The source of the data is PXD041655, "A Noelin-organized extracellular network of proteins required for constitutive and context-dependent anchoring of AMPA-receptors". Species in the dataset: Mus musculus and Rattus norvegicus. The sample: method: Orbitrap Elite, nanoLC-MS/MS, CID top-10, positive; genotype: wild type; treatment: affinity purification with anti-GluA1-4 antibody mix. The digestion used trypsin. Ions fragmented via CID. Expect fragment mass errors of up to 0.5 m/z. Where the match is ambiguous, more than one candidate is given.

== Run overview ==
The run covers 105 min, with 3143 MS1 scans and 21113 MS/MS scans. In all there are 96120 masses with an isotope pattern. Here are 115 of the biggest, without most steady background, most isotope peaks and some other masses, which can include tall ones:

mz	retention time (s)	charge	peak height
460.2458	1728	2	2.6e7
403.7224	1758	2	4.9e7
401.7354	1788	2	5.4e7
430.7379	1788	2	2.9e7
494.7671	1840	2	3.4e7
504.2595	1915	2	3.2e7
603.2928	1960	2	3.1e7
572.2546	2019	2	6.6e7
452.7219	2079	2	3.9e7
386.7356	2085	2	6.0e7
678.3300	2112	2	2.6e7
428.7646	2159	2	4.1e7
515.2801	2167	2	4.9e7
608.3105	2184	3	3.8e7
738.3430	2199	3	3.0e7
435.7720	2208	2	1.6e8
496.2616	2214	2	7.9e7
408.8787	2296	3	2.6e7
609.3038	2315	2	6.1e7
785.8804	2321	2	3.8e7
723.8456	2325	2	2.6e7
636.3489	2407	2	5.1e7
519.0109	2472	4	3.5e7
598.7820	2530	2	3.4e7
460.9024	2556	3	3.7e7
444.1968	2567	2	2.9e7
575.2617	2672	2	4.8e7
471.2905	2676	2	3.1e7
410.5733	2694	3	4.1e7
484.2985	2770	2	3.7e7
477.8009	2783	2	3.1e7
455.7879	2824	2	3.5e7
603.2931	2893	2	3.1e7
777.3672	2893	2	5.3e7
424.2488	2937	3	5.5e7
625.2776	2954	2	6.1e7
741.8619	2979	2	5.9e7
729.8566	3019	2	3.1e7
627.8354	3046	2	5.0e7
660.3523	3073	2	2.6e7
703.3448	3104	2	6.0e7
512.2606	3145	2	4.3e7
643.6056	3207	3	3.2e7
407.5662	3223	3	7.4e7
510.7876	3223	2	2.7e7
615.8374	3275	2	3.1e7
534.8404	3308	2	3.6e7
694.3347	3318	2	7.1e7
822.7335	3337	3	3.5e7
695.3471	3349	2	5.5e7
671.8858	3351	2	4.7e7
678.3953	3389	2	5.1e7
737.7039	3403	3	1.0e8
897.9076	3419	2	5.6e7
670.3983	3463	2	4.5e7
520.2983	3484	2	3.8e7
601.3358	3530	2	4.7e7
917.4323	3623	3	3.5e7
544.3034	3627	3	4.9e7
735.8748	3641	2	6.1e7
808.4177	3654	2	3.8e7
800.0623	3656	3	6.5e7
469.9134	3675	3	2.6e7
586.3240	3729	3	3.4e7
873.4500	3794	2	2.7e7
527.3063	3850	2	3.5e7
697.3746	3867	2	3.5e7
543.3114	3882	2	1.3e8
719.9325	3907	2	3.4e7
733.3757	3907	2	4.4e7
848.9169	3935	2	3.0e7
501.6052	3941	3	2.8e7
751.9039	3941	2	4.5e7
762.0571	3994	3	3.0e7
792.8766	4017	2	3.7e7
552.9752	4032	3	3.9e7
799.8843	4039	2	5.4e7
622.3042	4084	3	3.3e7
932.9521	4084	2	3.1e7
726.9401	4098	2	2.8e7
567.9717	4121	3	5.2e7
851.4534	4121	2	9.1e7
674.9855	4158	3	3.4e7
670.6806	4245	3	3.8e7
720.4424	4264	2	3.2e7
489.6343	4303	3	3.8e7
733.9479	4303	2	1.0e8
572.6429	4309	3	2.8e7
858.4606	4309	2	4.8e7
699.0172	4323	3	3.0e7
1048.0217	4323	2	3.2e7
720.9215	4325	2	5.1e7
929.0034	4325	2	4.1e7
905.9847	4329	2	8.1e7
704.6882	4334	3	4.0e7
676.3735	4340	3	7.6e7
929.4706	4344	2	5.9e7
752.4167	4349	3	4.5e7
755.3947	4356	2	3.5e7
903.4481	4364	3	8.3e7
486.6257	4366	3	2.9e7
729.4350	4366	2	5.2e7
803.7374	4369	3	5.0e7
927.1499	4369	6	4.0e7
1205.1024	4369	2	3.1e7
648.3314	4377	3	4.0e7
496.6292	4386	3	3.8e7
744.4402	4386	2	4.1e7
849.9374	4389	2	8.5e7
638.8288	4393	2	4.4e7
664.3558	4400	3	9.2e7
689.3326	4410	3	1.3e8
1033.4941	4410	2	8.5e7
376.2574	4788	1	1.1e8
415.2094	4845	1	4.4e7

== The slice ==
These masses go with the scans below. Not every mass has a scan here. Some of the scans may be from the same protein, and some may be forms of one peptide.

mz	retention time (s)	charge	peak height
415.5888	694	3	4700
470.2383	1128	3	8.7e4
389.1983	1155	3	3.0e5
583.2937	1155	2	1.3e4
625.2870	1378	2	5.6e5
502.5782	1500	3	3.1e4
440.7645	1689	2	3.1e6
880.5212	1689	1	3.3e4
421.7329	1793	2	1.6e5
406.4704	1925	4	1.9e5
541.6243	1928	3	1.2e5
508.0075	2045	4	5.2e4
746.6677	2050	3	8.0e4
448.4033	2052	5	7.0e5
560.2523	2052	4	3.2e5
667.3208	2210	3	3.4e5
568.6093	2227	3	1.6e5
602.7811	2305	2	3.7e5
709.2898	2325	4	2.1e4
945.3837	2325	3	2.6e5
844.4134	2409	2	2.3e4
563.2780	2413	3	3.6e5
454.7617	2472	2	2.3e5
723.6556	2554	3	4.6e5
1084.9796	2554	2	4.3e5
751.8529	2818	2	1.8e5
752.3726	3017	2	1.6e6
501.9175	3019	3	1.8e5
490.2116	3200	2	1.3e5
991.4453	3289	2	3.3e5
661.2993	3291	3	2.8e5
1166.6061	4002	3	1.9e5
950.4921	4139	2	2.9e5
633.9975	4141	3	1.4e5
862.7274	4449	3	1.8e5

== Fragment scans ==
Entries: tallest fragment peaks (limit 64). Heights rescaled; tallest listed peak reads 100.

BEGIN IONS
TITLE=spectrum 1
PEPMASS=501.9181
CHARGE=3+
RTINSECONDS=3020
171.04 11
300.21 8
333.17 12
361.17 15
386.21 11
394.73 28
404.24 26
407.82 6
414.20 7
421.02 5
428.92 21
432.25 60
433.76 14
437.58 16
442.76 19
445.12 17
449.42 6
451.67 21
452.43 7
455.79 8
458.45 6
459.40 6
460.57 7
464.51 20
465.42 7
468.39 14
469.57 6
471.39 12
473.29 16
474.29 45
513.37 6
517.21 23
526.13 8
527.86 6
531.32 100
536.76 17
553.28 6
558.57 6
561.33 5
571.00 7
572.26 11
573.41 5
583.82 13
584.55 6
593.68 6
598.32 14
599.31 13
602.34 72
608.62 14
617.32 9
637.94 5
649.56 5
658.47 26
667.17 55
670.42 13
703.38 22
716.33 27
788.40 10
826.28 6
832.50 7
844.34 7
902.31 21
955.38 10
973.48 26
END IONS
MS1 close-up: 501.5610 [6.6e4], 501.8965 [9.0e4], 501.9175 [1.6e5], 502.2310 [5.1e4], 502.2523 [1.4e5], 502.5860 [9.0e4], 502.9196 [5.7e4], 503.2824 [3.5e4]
Fragment assignments: 361.17 -> y3, 432.25 -> y4, 531.32 -> y5, 602.34 -> y6, 788.40 -> y7, 394.73 -> y7++, 667.17 -> y13++, 171.04 -> b2, 716.33 -> b8, 902.31 -> b9, 451.67 -> b9++, 973.48 -> b10, 536.76 -> b11++, 572.26 -> b12++, 414.20 -> y4-H2O, 513.37 -> y5-H2O, 658.47 -> y13-H2O++, 526.13 -> b6-H2O, 442.76 -> b9-H2O++, 955.38 -> b10-H2O, 527.86 -> b11-H2O++, 670.42 -> b14-H2O++
Peptide: AVGNSDGDWAVATLK
Conf.: high
Other contenders: none close
From: Protein shisa-9 (Shisa9, Q9CZN4)

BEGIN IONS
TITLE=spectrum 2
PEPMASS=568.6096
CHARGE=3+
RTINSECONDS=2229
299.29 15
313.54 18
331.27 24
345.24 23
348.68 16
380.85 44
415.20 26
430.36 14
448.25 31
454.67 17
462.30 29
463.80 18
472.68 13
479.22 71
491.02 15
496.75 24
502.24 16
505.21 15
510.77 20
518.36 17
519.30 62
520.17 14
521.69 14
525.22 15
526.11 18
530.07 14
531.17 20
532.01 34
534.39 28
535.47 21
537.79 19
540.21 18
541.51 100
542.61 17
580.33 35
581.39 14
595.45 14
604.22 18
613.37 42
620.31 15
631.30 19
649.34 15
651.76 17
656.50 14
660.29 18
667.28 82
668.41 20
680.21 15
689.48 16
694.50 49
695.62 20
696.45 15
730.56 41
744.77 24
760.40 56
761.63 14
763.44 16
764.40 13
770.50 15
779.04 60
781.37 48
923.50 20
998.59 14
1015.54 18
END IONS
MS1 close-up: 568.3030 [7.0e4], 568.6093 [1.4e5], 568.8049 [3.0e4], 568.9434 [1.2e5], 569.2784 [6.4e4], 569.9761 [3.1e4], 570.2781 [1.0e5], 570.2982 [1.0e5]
Fragment assignments: 580.33 -> y5, 667.28 -> y6, 781.37 -> y7, 472.68 -> y8++, 1015.54 -> y9, 730.56 -> y13++, 779.04 -> y14++, 345.24 -> b6++, 760.40 -> b7, 380.85 -> b7++, 923.50 -> b8, 519.30 -> b9++, 462.30 -> b8++ or y4-NH3, 479.22 -> y4 or b4, 613.37 -> y11++ or b11++, 581.39 -> y5 isotope, 668.41 -> y6 isotope
Peptide: M(ox)PPHPLAYNSTANFK
Conf.: high
Other contenders: none close
From: Protein shisa-9 (Shisa9, Q9CZN4)

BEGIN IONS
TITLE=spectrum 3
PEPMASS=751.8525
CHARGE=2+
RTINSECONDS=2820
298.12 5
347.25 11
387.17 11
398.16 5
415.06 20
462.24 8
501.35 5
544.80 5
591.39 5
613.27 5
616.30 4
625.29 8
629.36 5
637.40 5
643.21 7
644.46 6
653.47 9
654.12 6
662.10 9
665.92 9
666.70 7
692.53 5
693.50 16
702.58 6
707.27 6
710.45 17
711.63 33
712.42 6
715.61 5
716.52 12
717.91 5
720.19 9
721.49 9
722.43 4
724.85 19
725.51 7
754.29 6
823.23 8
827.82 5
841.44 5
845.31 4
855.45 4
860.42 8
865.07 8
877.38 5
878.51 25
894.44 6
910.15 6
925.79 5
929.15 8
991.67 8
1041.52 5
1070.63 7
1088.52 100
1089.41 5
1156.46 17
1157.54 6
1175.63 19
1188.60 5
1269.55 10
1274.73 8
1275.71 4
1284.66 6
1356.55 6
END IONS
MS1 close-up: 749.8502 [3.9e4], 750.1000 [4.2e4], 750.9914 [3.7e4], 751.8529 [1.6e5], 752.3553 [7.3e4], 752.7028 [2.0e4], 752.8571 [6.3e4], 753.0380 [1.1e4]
Fragment assignments: 462.24 -> y5, 591.39 -> y6, 662.10 -> y7, 1284.66 -> y13, 841.44 -> b8, 1041.52 -> b10, 1269.55 -> b13, 1356.55 -> b14, 387.17 -> y4-H2O, 894.44 -> b9-H2O, 347.25 -> a3
Peptide: MSRNSPPAAEGNGSK
Conf.: medium
Other contenders: none close
From: Polypyrimidine tract-binding protein (Smptb, Q80XZ1, Rattus norvegicus), if the peptide is right

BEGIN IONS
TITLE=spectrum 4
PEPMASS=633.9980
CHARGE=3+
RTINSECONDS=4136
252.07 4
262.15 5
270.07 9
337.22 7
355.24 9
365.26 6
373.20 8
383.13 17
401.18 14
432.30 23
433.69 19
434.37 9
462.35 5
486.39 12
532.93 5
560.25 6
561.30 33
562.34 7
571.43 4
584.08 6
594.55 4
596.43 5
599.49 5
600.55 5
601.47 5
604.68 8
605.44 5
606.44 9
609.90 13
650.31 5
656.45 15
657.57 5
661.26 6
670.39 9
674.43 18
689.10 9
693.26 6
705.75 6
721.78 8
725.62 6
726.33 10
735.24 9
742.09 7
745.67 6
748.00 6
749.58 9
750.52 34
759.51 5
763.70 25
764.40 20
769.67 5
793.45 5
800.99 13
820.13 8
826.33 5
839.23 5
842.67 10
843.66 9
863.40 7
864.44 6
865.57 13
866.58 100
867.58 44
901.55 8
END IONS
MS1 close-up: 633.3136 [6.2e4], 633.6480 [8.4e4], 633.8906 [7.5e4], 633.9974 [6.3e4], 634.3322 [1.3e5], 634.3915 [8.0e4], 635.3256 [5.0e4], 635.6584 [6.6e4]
Fragment assignments: 262.15 -> y2, 432.30 -> y4, 561.30 -> y5, 674.43 -> y6, 901.55 -> y8, 750.52 -> y14++, 800.99 -> y15++, 865.57 -> y16++, 401.18 -> b4, 726.33 -> b7, 670.39 -> b13++, 763.70 -> b15++, 863.40 -> b17++, 656.45 -> y6-H2O, 383.13 -> b4-H2O, 373.20 -> a4, 562.34 -> y5 isotope, 657.57 -> y6-H2O isotope
Peptide: AVETPPMSSVNLLEGLSR
Conf.: high
Other contenders: none close
From: GTPase-activating protein and VPS9 domain-containing protein 1 (Gapvd1, Q6PAR5)

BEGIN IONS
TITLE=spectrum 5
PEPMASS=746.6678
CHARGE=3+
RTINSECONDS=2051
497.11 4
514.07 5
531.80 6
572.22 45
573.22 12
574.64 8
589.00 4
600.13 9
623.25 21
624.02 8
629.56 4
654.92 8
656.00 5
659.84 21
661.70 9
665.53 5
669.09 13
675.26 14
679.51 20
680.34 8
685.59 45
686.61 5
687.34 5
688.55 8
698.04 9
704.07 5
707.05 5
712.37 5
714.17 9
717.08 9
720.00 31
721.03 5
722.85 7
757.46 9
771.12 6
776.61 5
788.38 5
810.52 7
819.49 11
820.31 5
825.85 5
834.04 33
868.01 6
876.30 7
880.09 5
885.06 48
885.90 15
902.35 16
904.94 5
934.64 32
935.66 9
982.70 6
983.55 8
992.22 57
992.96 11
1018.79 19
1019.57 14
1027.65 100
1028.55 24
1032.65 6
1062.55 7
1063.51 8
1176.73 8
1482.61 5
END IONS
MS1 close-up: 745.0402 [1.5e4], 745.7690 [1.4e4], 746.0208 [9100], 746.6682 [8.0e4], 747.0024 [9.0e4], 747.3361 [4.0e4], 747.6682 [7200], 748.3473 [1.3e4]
Fragment assignments: 572.22 -> y4, 687.34 -> y5, 788.38 -> y6, 902.35 -> y7, 1062.55 -> y8, 531.80 -> y8++, 600.13 -> y9++, 819.49 -> y13++, 885.06 -> y14++, 934.64 -> y15++, 992.22 -> y16++, 661.70 -> y16+++, 1027.65 -> y17++, 685.59 -> y17+++, 757.46 -> b7, 982.70 -> b9, 1176.73 -> b11, 589.00 -> b11++, 669.09 -> b12++, 776.61 -> b14++, 834.04 -> b15++, 1032.65 -> b18++, 659.84 -> b12-H2O++, 717.08 -> b13-H2O++ or y18-H2O+++, 573.22 -> y4 isotope
Peptide: ALADVMRPQGHC(cam)NTDHMER
Conf.: high
Other contenders: none close
From: Protein shisa-9 (Shisa9, Q9CZN4)

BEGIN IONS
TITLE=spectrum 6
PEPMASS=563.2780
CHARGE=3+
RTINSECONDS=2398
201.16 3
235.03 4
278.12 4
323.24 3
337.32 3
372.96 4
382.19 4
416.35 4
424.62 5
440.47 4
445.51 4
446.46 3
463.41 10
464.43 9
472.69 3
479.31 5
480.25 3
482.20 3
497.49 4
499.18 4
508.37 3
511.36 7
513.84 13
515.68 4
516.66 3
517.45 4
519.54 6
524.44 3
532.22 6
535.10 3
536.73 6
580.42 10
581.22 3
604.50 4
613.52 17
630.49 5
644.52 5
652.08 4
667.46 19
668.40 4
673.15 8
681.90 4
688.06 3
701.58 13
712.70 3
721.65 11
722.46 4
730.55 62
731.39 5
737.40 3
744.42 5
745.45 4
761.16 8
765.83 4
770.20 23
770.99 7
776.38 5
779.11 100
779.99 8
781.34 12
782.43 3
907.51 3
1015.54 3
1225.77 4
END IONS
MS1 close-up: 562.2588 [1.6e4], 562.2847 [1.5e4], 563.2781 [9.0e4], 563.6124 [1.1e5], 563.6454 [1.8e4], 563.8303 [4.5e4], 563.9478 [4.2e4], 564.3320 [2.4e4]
Compared with scan 2, this peptide measures about 15.99 Da lighter. Shared peaks include that scan's y5, y6, y7, y9, y13++ and y14++. Shifted by that mass, divided by the ion's charge: scan 2's b7 to 744.42, b7++ to 372.96, b8 to 907.51, b9++ to 511.36.
Fragment assignments: 479.31 -> y4, 580.42 -> y5, 667.46 -> y6, 781.34 -> y7, 1015.54 -> y9, 508.37 -> y9++, 1225.77 -> y11, 613.52 -> y11++, 681.90 -> y12++, 730.55 -> y13++, 779.11 -> y14++, 463.41 -> b4, 744.42 -> b7, 372.96 -> b7++, 907.51 -> b8, 511.36 -> b9++, 721.65 -> y13-H2O++, 770.20 -> y14-H2O++, 513.84 -> y14-H2O+++, 201.16 -> a2, 668.40 -> y6 isotope, 782.43 -> y7 isotope
Peptide: MPPHPLAYNSTANFK
Conf.: high
Other contenders: none close
From: Protein shisa-9 (Shisa9, Q9CZN4)

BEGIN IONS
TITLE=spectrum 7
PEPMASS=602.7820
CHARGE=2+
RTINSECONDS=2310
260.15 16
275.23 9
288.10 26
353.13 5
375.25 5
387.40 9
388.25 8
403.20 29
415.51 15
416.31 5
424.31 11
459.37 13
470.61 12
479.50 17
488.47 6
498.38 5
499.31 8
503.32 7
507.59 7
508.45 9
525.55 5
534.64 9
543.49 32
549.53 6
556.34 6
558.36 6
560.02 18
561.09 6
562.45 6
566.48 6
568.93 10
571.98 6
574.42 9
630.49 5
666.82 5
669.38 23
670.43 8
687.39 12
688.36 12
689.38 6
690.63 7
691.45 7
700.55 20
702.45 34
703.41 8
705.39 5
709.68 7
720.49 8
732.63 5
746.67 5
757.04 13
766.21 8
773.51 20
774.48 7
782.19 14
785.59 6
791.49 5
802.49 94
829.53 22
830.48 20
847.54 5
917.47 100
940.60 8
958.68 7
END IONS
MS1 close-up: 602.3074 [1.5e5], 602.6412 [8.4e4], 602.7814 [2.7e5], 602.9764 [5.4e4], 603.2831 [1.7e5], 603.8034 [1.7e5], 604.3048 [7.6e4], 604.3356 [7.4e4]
Fragment assignments: 503.32 -> y4, 705.39 -> y6, 802.49 -> y7, 917.47 -> y8, 459.37 -> y8++, 403.20 -> b3, 702.45 -> b6, 687.39 -> y6-H2O, 543.49 -> y9-H2O++, 260.15 -> a2, 288.10 -> b2 or y2, 703.41 -> b6 isotope
Peptide: TWDPSDQSLR
Conf.: high
Other contenders: none close
From: Protein shisa-9 (Shisa9, Q9CZN4)

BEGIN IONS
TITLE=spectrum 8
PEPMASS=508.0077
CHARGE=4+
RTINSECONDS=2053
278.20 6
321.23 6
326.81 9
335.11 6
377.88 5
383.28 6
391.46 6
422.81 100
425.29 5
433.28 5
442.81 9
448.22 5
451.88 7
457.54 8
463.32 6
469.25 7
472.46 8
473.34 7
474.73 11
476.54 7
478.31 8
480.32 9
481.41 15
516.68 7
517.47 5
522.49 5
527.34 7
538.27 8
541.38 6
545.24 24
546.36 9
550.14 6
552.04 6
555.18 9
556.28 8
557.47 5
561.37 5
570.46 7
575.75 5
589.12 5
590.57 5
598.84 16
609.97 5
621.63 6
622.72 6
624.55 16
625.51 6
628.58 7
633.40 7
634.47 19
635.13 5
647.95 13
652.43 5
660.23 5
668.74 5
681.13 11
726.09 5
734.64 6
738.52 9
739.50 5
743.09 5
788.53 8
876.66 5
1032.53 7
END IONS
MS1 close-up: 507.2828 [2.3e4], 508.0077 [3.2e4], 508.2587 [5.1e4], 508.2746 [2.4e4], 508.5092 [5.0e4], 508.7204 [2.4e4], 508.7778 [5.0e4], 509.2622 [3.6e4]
Fragment assignments: 448.22 -> y4, 545.24 -> y5, 1032.53 -> y9, 624.55 -> y11++, 681.13 -> y12++, 634.47 -> y16+++, 555.18 -> b4, 788.53 -> y7-H2O, 546.36 -> y5 isotope
Peptide: KC(cam)EHNLSKPEFNPTSIK
Conf.: fairly high
Other contenders: none close
From: Dynactin subunit 4 (Dctn4, Q8CBY8)

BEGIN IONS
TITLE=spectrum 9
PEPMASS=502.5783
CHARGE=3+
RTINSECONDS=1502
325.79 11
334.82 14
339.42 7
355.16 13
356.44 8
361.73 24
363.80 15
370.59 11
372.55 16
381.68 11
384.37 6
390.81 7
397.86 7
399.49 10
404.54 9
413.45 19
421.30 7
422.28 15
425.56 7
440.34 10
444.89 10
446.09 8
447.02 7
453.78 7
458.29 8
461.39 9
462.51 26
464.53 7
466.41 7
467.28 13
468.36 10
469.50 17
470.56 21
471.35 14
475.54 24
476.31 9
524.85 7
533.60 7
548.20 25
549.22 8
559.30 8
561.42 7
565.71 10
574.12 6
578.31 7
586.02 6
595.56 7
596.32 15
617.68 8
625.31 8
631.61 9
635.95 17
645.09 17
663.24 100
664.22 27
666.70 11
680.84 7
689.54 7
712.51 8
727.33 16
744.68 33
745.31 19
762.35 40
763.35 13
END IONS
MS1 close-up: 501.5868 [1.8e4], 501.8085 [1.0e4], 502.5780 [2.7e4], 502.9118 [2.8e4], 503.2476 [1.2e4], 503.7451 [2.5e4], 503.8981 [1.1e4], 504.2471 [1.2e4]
Fragment assignments: 461.39 -> y4, 548.20 -> y5, 663.24 -> y6, 762.35 -> y7, 381.68 -> y7++, 625.31 -> y11++, 689.54 -> y12++, 422.28 -> b7++, 467.28 -> b4-NH3, 596.32 -> b5-NH3, 549.22 -> y5 isotope, 664.22 -> y6 isotope, 763.35 -> y7 isotope
Peptide: QKVQEMVDSNEAK
Conf.: high
Other contenders: none close
From: GTPase-activating protein and VPS9 domain-containing protein 1 (Gapvd1, Q6PAR5)

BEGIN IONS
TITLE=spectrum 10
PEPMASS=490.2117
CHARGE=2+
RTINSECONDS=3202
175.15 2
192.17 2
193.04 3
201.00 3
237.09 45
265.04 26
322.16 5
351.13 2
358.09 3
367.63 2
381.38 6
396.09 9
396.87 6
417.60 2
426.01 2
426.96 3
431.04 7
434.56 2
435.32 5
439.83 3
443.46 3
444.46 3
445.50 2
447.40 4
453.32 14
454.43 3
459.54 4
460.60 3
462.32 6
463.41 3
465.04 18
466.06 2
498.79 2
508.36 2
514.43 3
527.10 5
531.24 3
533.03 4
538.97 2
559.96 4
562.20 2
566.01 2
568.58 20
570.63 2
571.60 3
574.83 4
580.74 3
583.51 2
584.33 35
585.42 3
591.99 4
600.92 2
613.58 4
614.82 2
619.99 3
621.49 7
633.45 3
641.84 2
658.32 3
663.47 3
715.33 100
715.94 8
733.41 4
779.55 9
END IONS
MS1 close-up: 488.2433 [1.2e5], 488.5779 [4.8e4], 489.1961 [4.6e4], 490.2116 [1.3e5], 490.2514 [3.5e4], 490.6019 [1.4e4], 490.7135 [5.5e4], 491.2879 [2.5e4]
Fragment assignments: 175.15 -> y1, 322.16 -> y2, 453.32 -> y3, 584.33 -> y4, 715.33 -> y5, 265.04 -> b2, 396.09 -> b3, 527.10 -> b4, 658.32 -> b5, 237.09 -> a2, 454.43 -> y3 isotope, 585.42 -> y4 isotope
Peptide: TYMMMFR
Conf.: high
Other contenders: none close
From: Protein Aster-B (Gramd1b, Q80TI0)

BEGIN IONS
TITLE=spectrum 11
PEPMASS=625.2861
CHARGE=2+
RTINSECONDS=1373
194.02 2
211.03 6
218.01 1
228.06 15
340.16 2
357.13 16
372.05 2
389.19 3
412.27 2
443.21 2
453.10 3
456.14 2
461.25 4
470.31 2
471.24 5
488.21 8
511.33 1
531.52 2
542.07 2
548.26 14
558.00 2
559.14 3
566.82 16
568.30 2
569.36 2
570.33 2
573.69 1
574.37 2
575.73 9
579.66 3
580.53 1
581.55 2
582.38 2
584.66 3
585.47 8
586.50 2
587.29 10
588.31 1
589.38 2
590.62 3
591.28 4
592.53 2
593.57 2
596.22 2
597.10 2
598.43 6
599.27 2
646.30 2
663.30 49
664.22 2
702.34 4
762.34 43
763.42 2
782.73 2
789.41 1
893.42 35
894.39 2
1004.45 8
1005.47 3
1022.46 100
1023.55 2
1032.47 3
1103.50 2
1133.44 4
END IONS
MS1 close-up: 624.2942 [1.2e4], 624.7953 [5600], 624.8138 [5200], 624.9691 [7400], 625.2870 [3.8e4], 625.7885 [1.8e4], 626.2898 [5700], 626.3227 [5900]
Against scan 9, the neutral mass is about 256.16 Da lighter. Shared peaks include that scan's y4, y5, y6 and y7.
Fragment assignments: 461.25 -> y4, 548.26 -> y5, 663.30 -> y6, 762.34 -> y7, 893.42 -> y8, 1022.46 -> y9, 575.73 -> y10++, 228.06 -> b2, 357.13 -> b3, 488.21 -> b4, 587.29 -> b5, 702.34 -> b6, 1032.47 -> b9, 1103.50 -> b10, 443.21 -> y4-H2O, 646.30 -> y6-NH3, 1133.44 -> y10-NH3, 566.82 -> y10-H2O++, 211.03 -> b2-NH3, 340.16 -> b3-NH3, 471.24 -> b4-NH3, 588.31 -> b5 isotope, 664.22 -> y6 isotope, 763.42 -> y7 isotope, 894.39 -> y8 isotope, 1023.55 -> y9 isotope
Peptide: VQEMVDSNEAK
Conf.: high
Other contenders: none close
From: GTPase-activating protein and VPS9 domain-containing protein 1 (Gapvd1, Q6PAR5)

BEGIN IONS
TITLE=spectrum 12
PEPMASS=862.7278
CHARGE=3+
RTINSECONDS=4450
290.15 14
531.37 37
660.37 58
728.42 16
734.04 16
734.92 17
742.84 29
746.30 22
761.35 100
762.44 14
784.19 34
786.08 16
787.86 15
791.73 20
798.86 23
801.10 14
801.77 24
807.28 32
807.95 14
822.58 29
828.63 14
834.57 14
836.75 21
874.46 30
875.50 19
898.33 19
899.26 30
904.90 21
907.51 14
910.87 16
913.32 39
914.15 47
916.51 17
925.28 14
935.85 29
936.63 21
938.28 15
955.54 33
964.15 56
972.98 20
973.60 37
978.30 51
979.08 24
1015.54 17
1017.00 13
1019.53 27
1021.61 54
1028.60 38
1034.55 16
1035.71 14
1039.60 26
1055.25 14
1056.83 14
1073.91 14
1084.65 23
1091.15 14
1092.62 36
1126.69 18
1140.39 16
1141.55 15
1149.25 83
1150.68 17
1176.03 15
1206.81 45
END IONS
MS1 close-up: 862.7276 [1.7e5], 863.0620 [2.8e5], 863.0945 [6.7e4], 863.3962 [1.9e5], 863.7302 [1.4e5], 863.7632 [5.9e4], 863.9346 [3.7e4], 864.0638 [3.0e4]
Fragment assignments: 290.15 -> y2, 531.37 -> y4, 660.37 -> y5, 761.35 -> y6, 874.46 -> y7, 973.60 -> y8, 746.30 -> y12++, 742.84 -> b12++, 807.28 -> b13++, 913.32 -> b15++, 964.15 -> b16++, 1028.60 -> b17++, 1092.62 -> b18++, 1149.25 -> b19++, 1206.81 -> b20++, 734.04 -> b12-H2O++, 1019.53 -> b17-H2O++, 762.44 -> y6 isotope, 875.50 -> y7 isotope
Peptide: NRN(deam)GDENYMEFLEVLTEQLDR
Conf.: low
Other contenders: NRNGDEN(deam)YMEFLEVLTEQLDR (very low); N(deam)RNGDENYMEFLEVLTEQLDR (very low)
Same sequence; the site is what is uncertain.
From: Solute carrier family 12 member 5 (Slc12a5, Q91V14)

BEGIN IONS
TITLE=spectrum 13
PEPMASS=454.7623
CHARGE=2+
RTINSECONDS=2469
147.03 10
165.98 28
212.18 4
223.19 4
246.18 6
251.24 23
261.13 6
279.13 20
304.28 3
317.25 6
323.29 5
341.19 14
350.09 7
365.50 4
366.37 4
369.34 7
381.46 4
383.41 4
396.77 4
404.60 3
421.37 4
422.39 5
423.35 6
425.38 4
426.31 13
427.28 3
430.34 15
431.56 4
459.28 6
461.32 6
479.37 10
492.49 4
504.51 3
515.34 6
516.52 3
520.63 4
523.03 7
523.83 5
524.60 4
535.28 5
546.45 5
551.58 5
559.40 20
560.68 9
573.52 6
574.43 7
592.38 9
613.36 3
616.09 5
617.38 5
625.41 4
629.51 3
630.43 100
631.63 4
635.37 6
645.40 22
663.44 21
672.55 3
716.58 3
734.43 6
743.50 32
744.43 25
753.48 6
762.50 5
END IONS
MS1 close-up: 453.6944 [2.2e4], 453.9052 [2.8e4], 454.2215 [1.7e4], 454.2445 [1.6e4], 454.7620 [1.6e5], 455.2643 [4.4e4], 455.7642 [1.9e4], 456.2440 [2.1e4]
Fragment assignments: 147.03 -> y1, 246.18 -> y2, 317.25 -> y3, 430.34 -> y4, 559.40 -> y5, 630.43 -> y6, 743.50 -> y7, 165.98 -> b1, 279.13 -> b2, 479.37 -> b4, 592.38 -> b5, 663.44 -> b6, 762.50 -> b7, 613.36 -> y6-NH3, 261.13 -> b2-H2O, 461.32 -> b4-H2O, 574.43 -> b5-H2O, 645.40 -> b6-H2O, 251.24 -> a2
Peptide: (fo)-HLAELAVK
Conf.: fairly high
Other contenders: none close
From: Protein shisa-9 (Shisa9, Q9CZN4)

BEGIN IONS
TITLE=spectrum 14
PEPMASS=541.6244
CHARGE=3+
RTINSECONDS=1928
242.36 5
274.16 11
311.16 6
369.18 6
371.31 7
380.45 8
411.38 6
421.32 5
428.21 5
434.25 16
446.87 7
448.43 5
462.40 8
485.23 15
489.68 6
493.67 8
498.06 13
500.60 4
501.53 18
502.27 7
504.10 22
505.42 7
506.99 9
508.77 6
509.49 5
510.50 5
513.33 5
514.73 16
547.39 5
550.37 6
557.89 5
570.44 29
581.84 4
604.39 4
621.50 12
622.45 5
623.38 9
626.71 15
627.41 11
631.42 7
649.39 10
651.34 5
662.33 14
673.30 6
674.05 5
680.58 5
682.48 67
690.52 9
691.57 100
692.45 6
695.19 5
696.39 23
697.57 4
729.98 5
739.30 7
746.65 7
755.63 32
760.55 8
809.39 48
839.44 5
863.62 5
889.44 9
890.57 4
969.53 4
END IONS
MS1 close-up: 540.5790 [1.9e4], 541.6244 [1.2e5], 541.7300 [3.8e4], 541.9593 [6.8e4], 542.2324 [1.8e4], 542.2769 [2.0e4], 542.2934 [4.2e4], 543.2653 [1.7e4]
Fragment assignments: 509.49 -> y4, 623.38 -> y5, 760.55 -> y6, 889.44 -> y7, 570.44 -> y9++, 626.71 -> y10++, 691.57 -> y11++, 755.63 -> y12++, 504.10 -> y12+++, 242.36 -> b2, 371.31 -> b3, 621.50 -> b5, 863.62 -> b7, 557.89 -> b9++, 682.48 -> y11-H2O++, 604.39 -> b5-NH3, 622.45 -> b5 isotope, 890.57 -> y7 isotope
Peptide: LKELHLEHNQFSK
Conf.: high
Other contenders: none close
From: Leucine-rich repeat transmembrane neuronal protein 4 (Lrrtm4, Q80XG9) (or a close relative)

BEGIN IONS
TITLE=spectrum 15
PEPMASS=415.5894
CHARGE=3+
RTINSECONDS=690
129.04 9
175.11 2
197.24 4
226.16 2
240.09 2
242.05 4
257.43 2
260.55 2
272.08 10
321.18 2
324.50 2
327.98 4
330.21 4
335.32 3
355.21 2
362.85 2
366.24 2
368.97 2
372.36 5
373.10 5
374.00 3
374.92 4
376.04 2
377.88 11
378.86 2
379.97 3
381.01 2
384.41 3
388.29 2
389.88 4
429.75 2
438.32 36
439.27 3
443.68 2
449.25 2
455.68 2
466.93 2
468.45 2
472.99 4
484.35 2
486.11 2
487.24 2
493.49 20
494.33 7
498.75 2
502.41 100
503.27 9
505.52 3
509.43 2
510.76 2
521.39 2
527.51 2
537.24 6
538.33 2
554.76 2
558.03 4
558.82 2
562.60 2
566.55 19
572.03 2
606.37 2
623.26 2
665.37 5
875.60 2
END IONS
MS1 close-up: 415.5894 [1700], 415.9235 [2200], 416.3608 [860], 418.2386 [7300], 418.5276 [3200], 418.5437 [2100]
Fragment assignments: 175.11 -> y1, 272.08 -> y2, 537.24 -> y4, 665.37 -> y5, 389.88 -> y6++, 875.60 -> y7, 438.32 -> y7++, 502.41 -> y8++, 566.55 -> y9++, 377.88 -> y9+++, 242.05 -> b2, 487.24 -> b8++, 493.49 -> y8-H2O++ or y8-NH3++, 538.33 -> y4 isotope
Peptide: LKKPLQQHPR
Conf.: high
Other contenders: none close
From: Sorbin and SH3 domain-containing protein 1 (Sorbs1, Q62417)

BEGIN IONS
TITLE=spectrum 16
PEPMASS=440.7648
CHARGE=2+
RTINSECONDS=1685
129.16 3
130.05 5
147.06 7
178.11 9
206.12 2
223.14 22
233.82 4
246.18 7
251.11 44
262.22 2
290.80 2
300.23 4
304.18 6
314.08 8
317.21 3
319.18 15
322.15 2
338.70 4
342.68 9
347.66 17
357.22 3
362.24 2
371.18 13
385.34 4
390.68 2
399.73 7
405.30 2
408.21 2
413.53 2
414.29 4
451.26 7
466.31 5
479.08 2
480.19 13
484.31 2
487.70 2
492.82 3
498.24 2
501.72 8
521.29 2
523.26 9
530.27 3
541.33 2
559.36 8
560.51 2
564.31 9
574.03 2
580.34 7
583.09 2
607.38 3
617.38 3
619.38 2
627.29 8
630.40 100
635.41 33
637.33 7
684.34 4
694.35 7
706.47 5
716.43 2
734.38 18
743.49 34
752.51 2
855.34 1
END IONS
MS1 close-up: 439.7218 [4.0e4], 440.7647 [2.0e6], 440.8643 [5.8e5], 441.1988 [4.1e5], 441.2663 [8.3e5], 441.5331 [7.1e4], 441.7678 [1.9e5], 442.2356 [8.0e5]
Compared with scan 13, this peptide measures about 28.00 Da lighter. Recurring here: that scan's y1, y2, y3, y5, y6 and y7. Moved by the same mass: scan 13's b2 to 251.11, b4 to 451.26, b5 to 564.31, b6 to 635.41, b7 to 734.38.
Fragment assignments: 147.06 -> y1, 246.18 -> y2, 317.21 -> y3, 559.36 -> y5, 630.40 -> y6, 743.49 -> y7, 251.11 -> b2, 451.26 -> b4, 564.31 -> b5, 635.41 -> b6, 734.38 -> b7, 129.16 -> y1-H2O, 130.05 -> y1-NH3, 300.23 -> y3-NH3, 304.18 -> b3-H2O, 617.38 -> b6-H2O, 716.43 -> b7-H2O, 223.14 -> a2, 607.38 -> a6, 706.47 -> a7, 560.51 -> y5 isotope
Peptide: HLAELAVK
Conf.: high
Other contenders: none close
From: Protein shisa-9 (Shisa9, Q9CZN4)

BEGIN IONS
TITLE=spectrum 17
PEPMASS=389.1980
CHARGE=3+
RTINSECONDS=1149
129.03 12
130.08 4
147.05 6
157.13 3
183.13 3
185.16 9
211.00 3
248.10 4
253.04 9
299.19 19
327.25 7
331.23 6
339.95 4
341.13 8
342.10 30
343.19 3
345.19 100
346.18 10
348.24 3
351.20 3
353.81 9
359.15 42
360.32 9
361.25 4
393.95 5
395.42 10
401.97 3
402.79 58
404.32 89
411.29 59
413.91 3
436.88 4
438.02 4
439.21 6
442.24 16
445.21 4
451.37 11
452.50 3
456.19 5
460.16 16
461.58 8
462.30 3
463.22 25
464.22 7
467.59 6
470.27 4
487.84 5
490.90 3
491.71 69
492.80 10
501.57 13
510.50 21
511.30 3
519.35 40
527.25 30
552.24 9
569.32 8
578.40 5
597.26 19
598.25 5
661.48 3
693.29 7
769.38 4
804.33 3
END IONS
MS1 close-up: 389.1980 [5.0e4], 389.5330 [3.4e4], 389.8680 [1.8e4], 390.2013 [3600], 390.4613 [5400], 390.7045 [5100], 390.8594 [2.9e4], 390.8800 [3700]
Fragment assignments: 147.05 -> y1, 248.10 -> y2, 345.19 -> y3, 460.16 -> y4, 597.26 -> y5, 299.19 -> y5++, 404.32 -> y7++, 519.35 -> y9++, 359.15 -> b3, 456.19 -> b4, 569.32 -> b5, 353.81 -> b6++, 411.29 -> b7++, 129.03 -> y1-H2O, 327.25 -> y3-H2O, 442.24 -> y4-H2O, 395.42 -> y7-H2O++, 342.10 -> b3-NH3, 331.23 -> a3, 510.50 -> b9++ or y9-H2O++, 360.32 -> b3 isotope, 598.25 -> y5 isotope
Peptide: KDDPLHDPTK
Conf.: high
Other contenders: none close
From: Protein shisa-9 (Shisa9, Q9CZN4)

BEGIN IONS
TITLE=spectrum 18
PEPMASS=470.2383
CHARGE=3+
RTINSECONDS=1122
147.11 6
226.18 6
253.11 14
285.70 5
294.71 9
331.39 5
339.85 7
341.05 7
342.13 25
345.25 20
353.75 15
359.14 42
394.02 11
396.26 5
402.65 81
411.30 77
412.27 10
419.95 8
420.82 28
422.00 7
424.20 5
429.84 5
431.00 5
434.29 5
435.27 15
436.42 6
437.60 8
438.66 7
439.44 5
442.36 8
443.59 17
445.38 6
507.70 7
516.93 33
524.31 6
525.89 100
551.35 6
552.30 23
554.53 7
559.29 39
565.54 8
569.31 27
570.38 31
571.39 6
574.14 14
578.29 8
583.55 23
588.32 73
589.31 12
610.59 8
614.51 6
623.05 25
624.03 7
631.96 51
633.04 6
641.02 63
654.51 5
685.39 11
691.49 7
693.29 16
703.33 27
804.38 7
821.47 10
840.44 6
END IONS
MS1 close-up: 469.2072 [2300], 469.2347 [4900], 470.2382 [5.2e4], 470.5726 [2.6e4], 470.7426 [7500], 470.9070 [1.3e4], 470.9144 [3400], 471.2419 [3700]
Against scan 17, this peptide measures about 243.12 Da heavier. The peaks in common include that scan's b3, b5, b6++, b7++ and y1. Moved by the same mass, divided by the ion's charge: that scan's y3 to 588.32 (y5 here), y4 to 703.33 (y6 here), y5 to 840.44 (y7 here), y5++ to 420.82 (y7++ here), y7++ to 525.89 (y9++ here).
Fragment assignments: 147.11 -> y1, 588.32 -> y5, 294.71 -> y5++, 703.33 -> y6, 840.44 -> y7, 420.82 -> y7++, 525.89 -> y9++, 583.55 -> y10++, 641.02 -> y11++, 359.14 -> b3, 569.31 -> b5, 353.75 -> b6++, 821.47 -> b7, 411.30 -> b7++, 631.96 -> b11++, 226.18 -> b2-H2O, 342.13 -> b3-NH3, 551.35 -> b5-H2O, 552.30 -> b5-NH3, 623.05 -> b11-H2O++, 574.14 -> b10++ or y10-H2O++, 589.31 -> y5 isotope
Peptide: KDDPLHDPTKDK
Conf.: high
Other contenders: none close
From: Protein shisa-9 (Shisa9, Q9CZN4)

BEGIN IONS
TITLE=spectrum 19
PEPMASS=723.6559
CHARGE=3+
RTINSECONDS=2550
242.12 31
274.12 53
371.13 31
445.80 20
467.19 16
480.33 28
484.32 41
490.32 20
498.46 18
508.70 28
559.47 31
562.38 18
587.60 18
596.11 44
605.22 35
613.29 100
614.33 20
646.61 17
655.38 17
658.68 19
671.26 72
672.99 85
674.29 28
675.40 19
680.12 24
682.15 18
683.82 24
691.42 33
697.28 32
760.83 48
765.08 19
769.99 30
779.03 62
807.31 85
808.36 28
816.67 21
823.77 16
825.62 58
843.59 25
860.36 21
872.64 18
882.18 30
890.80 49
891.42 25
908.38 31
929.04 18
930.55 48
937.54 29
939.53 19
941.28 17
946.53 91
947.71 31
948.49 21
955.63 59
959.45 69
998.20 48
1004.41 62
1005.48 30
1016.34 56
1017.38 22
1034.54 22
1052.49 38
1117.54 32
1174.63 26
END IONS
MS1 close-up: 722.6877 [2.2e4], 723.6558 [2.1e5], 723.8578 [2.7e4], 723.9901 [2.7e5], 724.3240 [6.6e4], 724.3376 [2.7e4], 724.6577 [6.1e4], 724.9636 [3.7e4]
Fragment assignments: 274.12 -> y2, 490.32 -> y4, 605.22 -> y5, 807.31 -> y7, 908.38 -> y8, 498.46 -> y9++, 1052.49 -> y10, 655.38 -> y13++, 779.03 -> y15++, 843.59 -> y16++, 242.12 -> b2, 371.13 -> b3, 484.32 -> b4, 613.29 -> b5, 860.36 -> b7, 1004.41 -> b9, 1117.54 -> b10, 559.47 -> b10++, 1174.63 -> b11, 682.15 -> b13++, 890.80 -> b17++, 998.20 -> b19++, 467.19 -> b4-NH3, 672.99 -> b13-H2O++, 939.53 -> b18-H2O++, 614.33 -> b5 isotope, 808.36 -> y7 isotope, 1005.48 -> b9 isotope
Peptide: LQELESC(cam)SGLGSTSDDTDVR
Conf.: high
Other contenders: none close
From: GTPase-activating protein and VPS9 domain-containing protein 1 (Gapvd1, Q6PAR5)

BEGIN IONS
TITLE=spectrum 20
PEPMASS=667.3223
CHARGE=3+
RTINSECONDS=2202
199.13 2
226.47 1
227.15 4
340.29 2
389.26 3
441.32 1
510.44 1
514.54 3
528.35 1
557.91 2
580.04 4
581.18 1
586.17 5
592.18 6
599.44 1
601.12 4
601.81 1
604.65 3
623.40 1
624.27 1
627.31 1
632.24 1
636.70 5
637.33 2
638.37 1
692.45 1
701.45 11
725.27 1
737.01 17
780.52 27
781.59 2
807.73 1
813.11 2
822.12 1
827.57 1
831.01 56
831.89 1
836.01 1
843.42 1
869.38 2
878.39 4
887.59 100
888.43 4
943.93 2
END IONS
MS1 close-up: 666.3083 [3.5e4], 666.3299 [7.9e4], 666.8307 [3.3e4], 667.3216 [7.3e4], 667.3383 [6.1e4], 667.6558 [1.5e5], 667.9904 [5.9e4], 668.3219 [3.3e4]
Fragment assignments: 601.12 -> y10++, 636.70 -> y11++, 701.45 -> y12++, 737.01 -> y13++, 780.52 -> y14++, 831.01 -> y15++, 887.59 -> y16++, 227.15 -> b2, 878.39 -> y16-H2O++
Peptide: LIITSAEASPAEC(pam)C(cam)QHAK
Conf.: medium
Other contenders: none close
From: GTPase-activating protein and VPS9 domain-containing protein 1 (Gapvd1, Q6PAR5), if the peptide is right

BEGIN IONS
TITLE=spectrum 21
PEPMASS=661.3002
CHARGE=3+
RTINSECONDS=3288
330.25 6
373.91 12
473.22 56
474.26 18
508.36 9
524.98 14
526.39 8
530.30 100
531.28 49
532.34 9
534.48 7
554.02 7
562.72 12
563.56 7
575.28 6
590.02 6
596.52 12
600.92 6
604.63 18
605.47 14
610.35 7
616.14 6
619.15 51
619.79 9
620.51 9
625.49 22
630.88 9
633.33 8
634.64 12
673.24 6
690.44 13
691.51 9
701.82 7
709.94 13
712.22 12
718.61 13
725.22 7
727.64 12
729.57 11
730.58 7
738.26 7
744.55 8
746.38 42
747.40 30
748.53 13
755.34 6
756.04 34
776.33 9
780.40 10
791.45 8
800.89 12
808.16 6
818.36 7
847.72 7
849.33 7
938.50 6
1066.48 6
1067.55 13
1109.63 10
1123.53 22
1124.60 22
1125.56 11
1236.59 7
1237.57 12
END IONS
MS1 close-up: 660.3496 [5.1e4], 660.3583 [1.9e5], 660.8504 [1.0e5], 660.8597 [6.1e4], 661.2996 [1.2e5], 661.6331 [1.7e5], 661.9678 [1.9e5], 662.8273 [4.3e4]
Fragment assignments: 473.22 -> y4, 530.30 -> y5, 746.38 -> y7, 373.91 -> y7++, 508.36 -> b4, 1066.48 -> b9, 1123.53 -> b10, 562.72 -> b10++, 1236.59 -> b11, 619.15 -> b11++, 755.34 -> b14++, 524.98 -> b9-H2O++, 474.26 -> y4 isotope
Peptide: FSLC(cam)SDNLEGISEGPSNR
Conf.: fairly high
Other contenders: none close
From: GTPase-activating protein and VPS9 domain-containing protein 1 (Gapvd1, Q6PAR5)

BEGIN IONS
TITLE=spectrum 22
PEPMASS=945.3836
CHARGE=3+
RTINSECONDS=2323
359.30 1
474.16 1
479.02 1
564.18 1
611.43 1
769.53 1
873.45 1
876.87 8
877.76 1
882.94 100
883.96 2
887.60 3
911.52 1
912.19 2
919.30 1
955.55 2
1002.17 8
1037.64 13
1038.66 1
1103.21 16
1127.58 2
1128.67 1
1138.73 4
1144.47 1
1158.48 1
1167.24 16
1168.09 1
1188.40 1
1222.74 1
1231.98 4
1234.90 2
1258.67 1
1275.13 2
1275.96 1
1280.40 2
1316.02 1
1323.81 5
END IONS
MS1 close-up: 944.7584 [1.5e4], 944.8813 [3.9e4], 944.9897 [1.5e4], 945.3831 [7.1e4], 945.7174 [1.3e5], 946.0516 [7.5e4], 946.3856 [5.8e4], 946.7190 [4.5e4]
Fragment assignments: 1127.58 -> y11, 887.60 -> y17++, 1002.17 -> y19++, 1037.64 -> y20++, 1103.21 -> y21++, 1138.73 -> y22++, 1167.24 -> y23++, 1231.98 -> y24++, 1275.13 -> y25++, 1323.81 -> y26++, 876.87 -> y26-H2O+++, 882.94 -> b18++ or y26+++, 1128.67 -> y11 isotope
Peptide: TSPSEGAMANDESAEVMGDGESAHDSPR
Conf.: high
Other contenders: none close
From: GTPase-activating protein and VPS9 domain-containing protein 1 (Gapvd1, Q6PAR5)

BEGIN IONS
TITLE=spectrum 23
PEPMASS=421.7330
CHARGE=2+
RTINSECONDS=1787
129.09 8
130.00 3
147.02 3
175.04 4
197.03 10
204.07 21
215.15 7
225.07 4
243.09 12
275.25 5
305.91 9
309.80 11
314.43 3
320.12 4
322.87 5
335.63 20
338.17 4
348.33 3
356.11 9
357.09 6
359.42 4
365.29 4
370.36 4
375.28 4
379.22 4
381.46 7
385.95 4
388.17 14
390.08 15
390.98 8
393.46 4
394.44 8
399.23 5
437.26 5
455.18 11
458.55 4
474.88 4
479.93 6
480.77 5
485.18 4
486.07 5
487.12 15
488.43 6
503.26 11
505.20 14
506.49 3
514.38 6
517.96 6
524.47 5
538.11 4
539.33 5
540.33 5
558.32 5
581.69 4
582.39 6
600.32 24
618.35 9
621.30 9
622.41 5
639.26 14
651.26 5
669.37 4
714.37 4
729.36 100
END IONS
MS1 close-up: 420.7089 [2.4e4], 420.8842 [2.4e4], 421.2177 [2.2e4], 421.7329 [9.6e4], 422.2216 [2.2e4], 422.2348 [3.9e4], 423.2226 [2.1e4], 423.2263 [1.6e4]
Fragment assignments: 147.02 -> y1, 487.12 -> y4, 600.32 -> y5, 729.36 -> y6, 243.09 -> b2, 356.11 -> b3, 129.09 -> y1-H2O, 225.07 -> b2-H2O, 338.17 -> b3-H2O, 215.15 -> a2
Peptide: LELQDPK
Conf.: low
Other contenders: LENELPK (very low)
The fragments do not clearly separate these candidates.

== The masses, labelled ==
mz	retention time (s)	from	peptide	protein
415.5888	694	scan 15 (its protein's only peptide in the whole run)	LKKPLQQHPR	Sorbs1 (rests on one peptide)
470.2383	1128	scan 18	KDDPLHDPTKDK	Shisa9
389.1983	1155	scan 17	KDDPLHDPTK	Shisa9
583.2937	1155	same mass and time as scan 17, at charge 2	KDDPLHDPTK	Shisa9
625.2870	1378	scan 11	VQEMVDSNEAK	Gapvd1
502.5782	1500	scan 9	QKVQEMVDSNEAK	Gapvd1
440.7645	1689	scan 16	HLAELAVK	Shisa9
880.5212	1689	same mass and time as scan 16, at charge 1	HLAELAVK	Shisa9
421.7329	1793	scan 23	LELQDPK (uncertain)	-
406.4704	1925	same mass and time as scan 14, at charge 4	LKELHLEHNQFSK	Lrrtm4 (or a close relative)
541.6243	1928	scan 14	LKELHLEHNQFSK	Lrrtm4 (or a close relative)
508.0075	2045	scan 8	KC(cam)EHNLSKPEFNPTSIK	Dctn4
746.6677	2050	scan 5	ALADVMRPQGHC(cam)NTDHMER	Shisa9
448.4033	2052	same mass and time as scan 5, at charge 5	ALADVMRPQGHC(cam)NTDHMER	Shisa9
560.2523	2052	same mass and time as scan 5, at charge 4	ALADVMRPQGHC(cam)NTDHMER	Shisa9
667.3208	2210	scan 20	LIITSAEASPAEC(pam)C(cam)QHAK (uncertain)	Gapvd1, if the peptide is right
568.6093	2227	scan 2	M(ox)PPHPLAYNSTANFK	Shisa9
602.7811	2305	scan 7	TWDPSDQSLR	Shisa9
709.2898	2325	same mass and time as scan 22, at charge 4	TSPSEGAMANDESAEVMGDGESAHDSPR	Gapvd1
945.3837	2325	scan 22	TSPSEGAMANDESAEVMGDGESAHDSPR	Gapvd1
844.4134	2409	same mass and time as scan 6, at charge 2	MPPHPLAYNSTANFK	Shisa9
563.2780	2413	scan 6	MPPHPLAYNSTANFK	Shisa9
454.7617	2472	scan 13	(fo)-HLAELAVK	Shisa9
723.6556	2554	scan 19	LQELESC(cam)SGLGSTSDDTDVR	Gapvd1
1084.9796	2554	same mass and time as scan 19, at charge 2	LQELESC(cam)SGLGSTSDDTDVR	Gapvd1
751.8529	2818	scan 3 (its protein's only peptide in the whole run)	MSRNSPPAAEGNGSK (uncertain)	Smptb, if the peptide is right (rests on one peptide)
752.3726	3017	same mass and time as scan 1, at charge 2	AVGNSDGDWAVATLK	Shisa9
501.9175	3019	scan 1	AVGNSDGDWAVATLK	Shisa9
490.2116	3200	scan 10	TYMMMFR	Gramd1b
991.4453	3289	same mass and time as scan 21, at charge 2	FSLC(cam)SDNLEGISEGPSNR	Gapvd1
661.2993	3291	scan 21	FSLC(cam)SDNLEGISEGPSNR	Gapvd1
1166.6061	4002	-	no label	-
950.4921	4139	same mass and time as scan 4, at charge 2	AVETPPMSSVNLLEGLSR	Gapvd1
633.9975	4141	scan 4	AVETPPMSSVNLLEGLSR	Gapvd1
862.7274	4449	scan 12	NRN(deam)GDENYMEFLEVLTEQLDR (site uncertain)	Slc12a5

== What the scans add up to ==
- Scans 1, 2, 5, 6, 7, 13, 16, 17 and 18: 7 peptides of Protein shisa-9 (Shisa9, Q9CZN4). These scans cover residues 138-149, 189-207, 281-295, 312-319 and 355-379 of its 424 residues.
- Scans 4, 9, 11, 19, 21 and 22: 6 peptides of GTPase-activating protein and VPS9 domain-containing protein 1 (Gapvd1, Q6PAR5). These scans cover residues 245-257, 387-404, 565-582, 735-754 and 1041-1068 of its 1458 residues. Scan 20 may belong here too.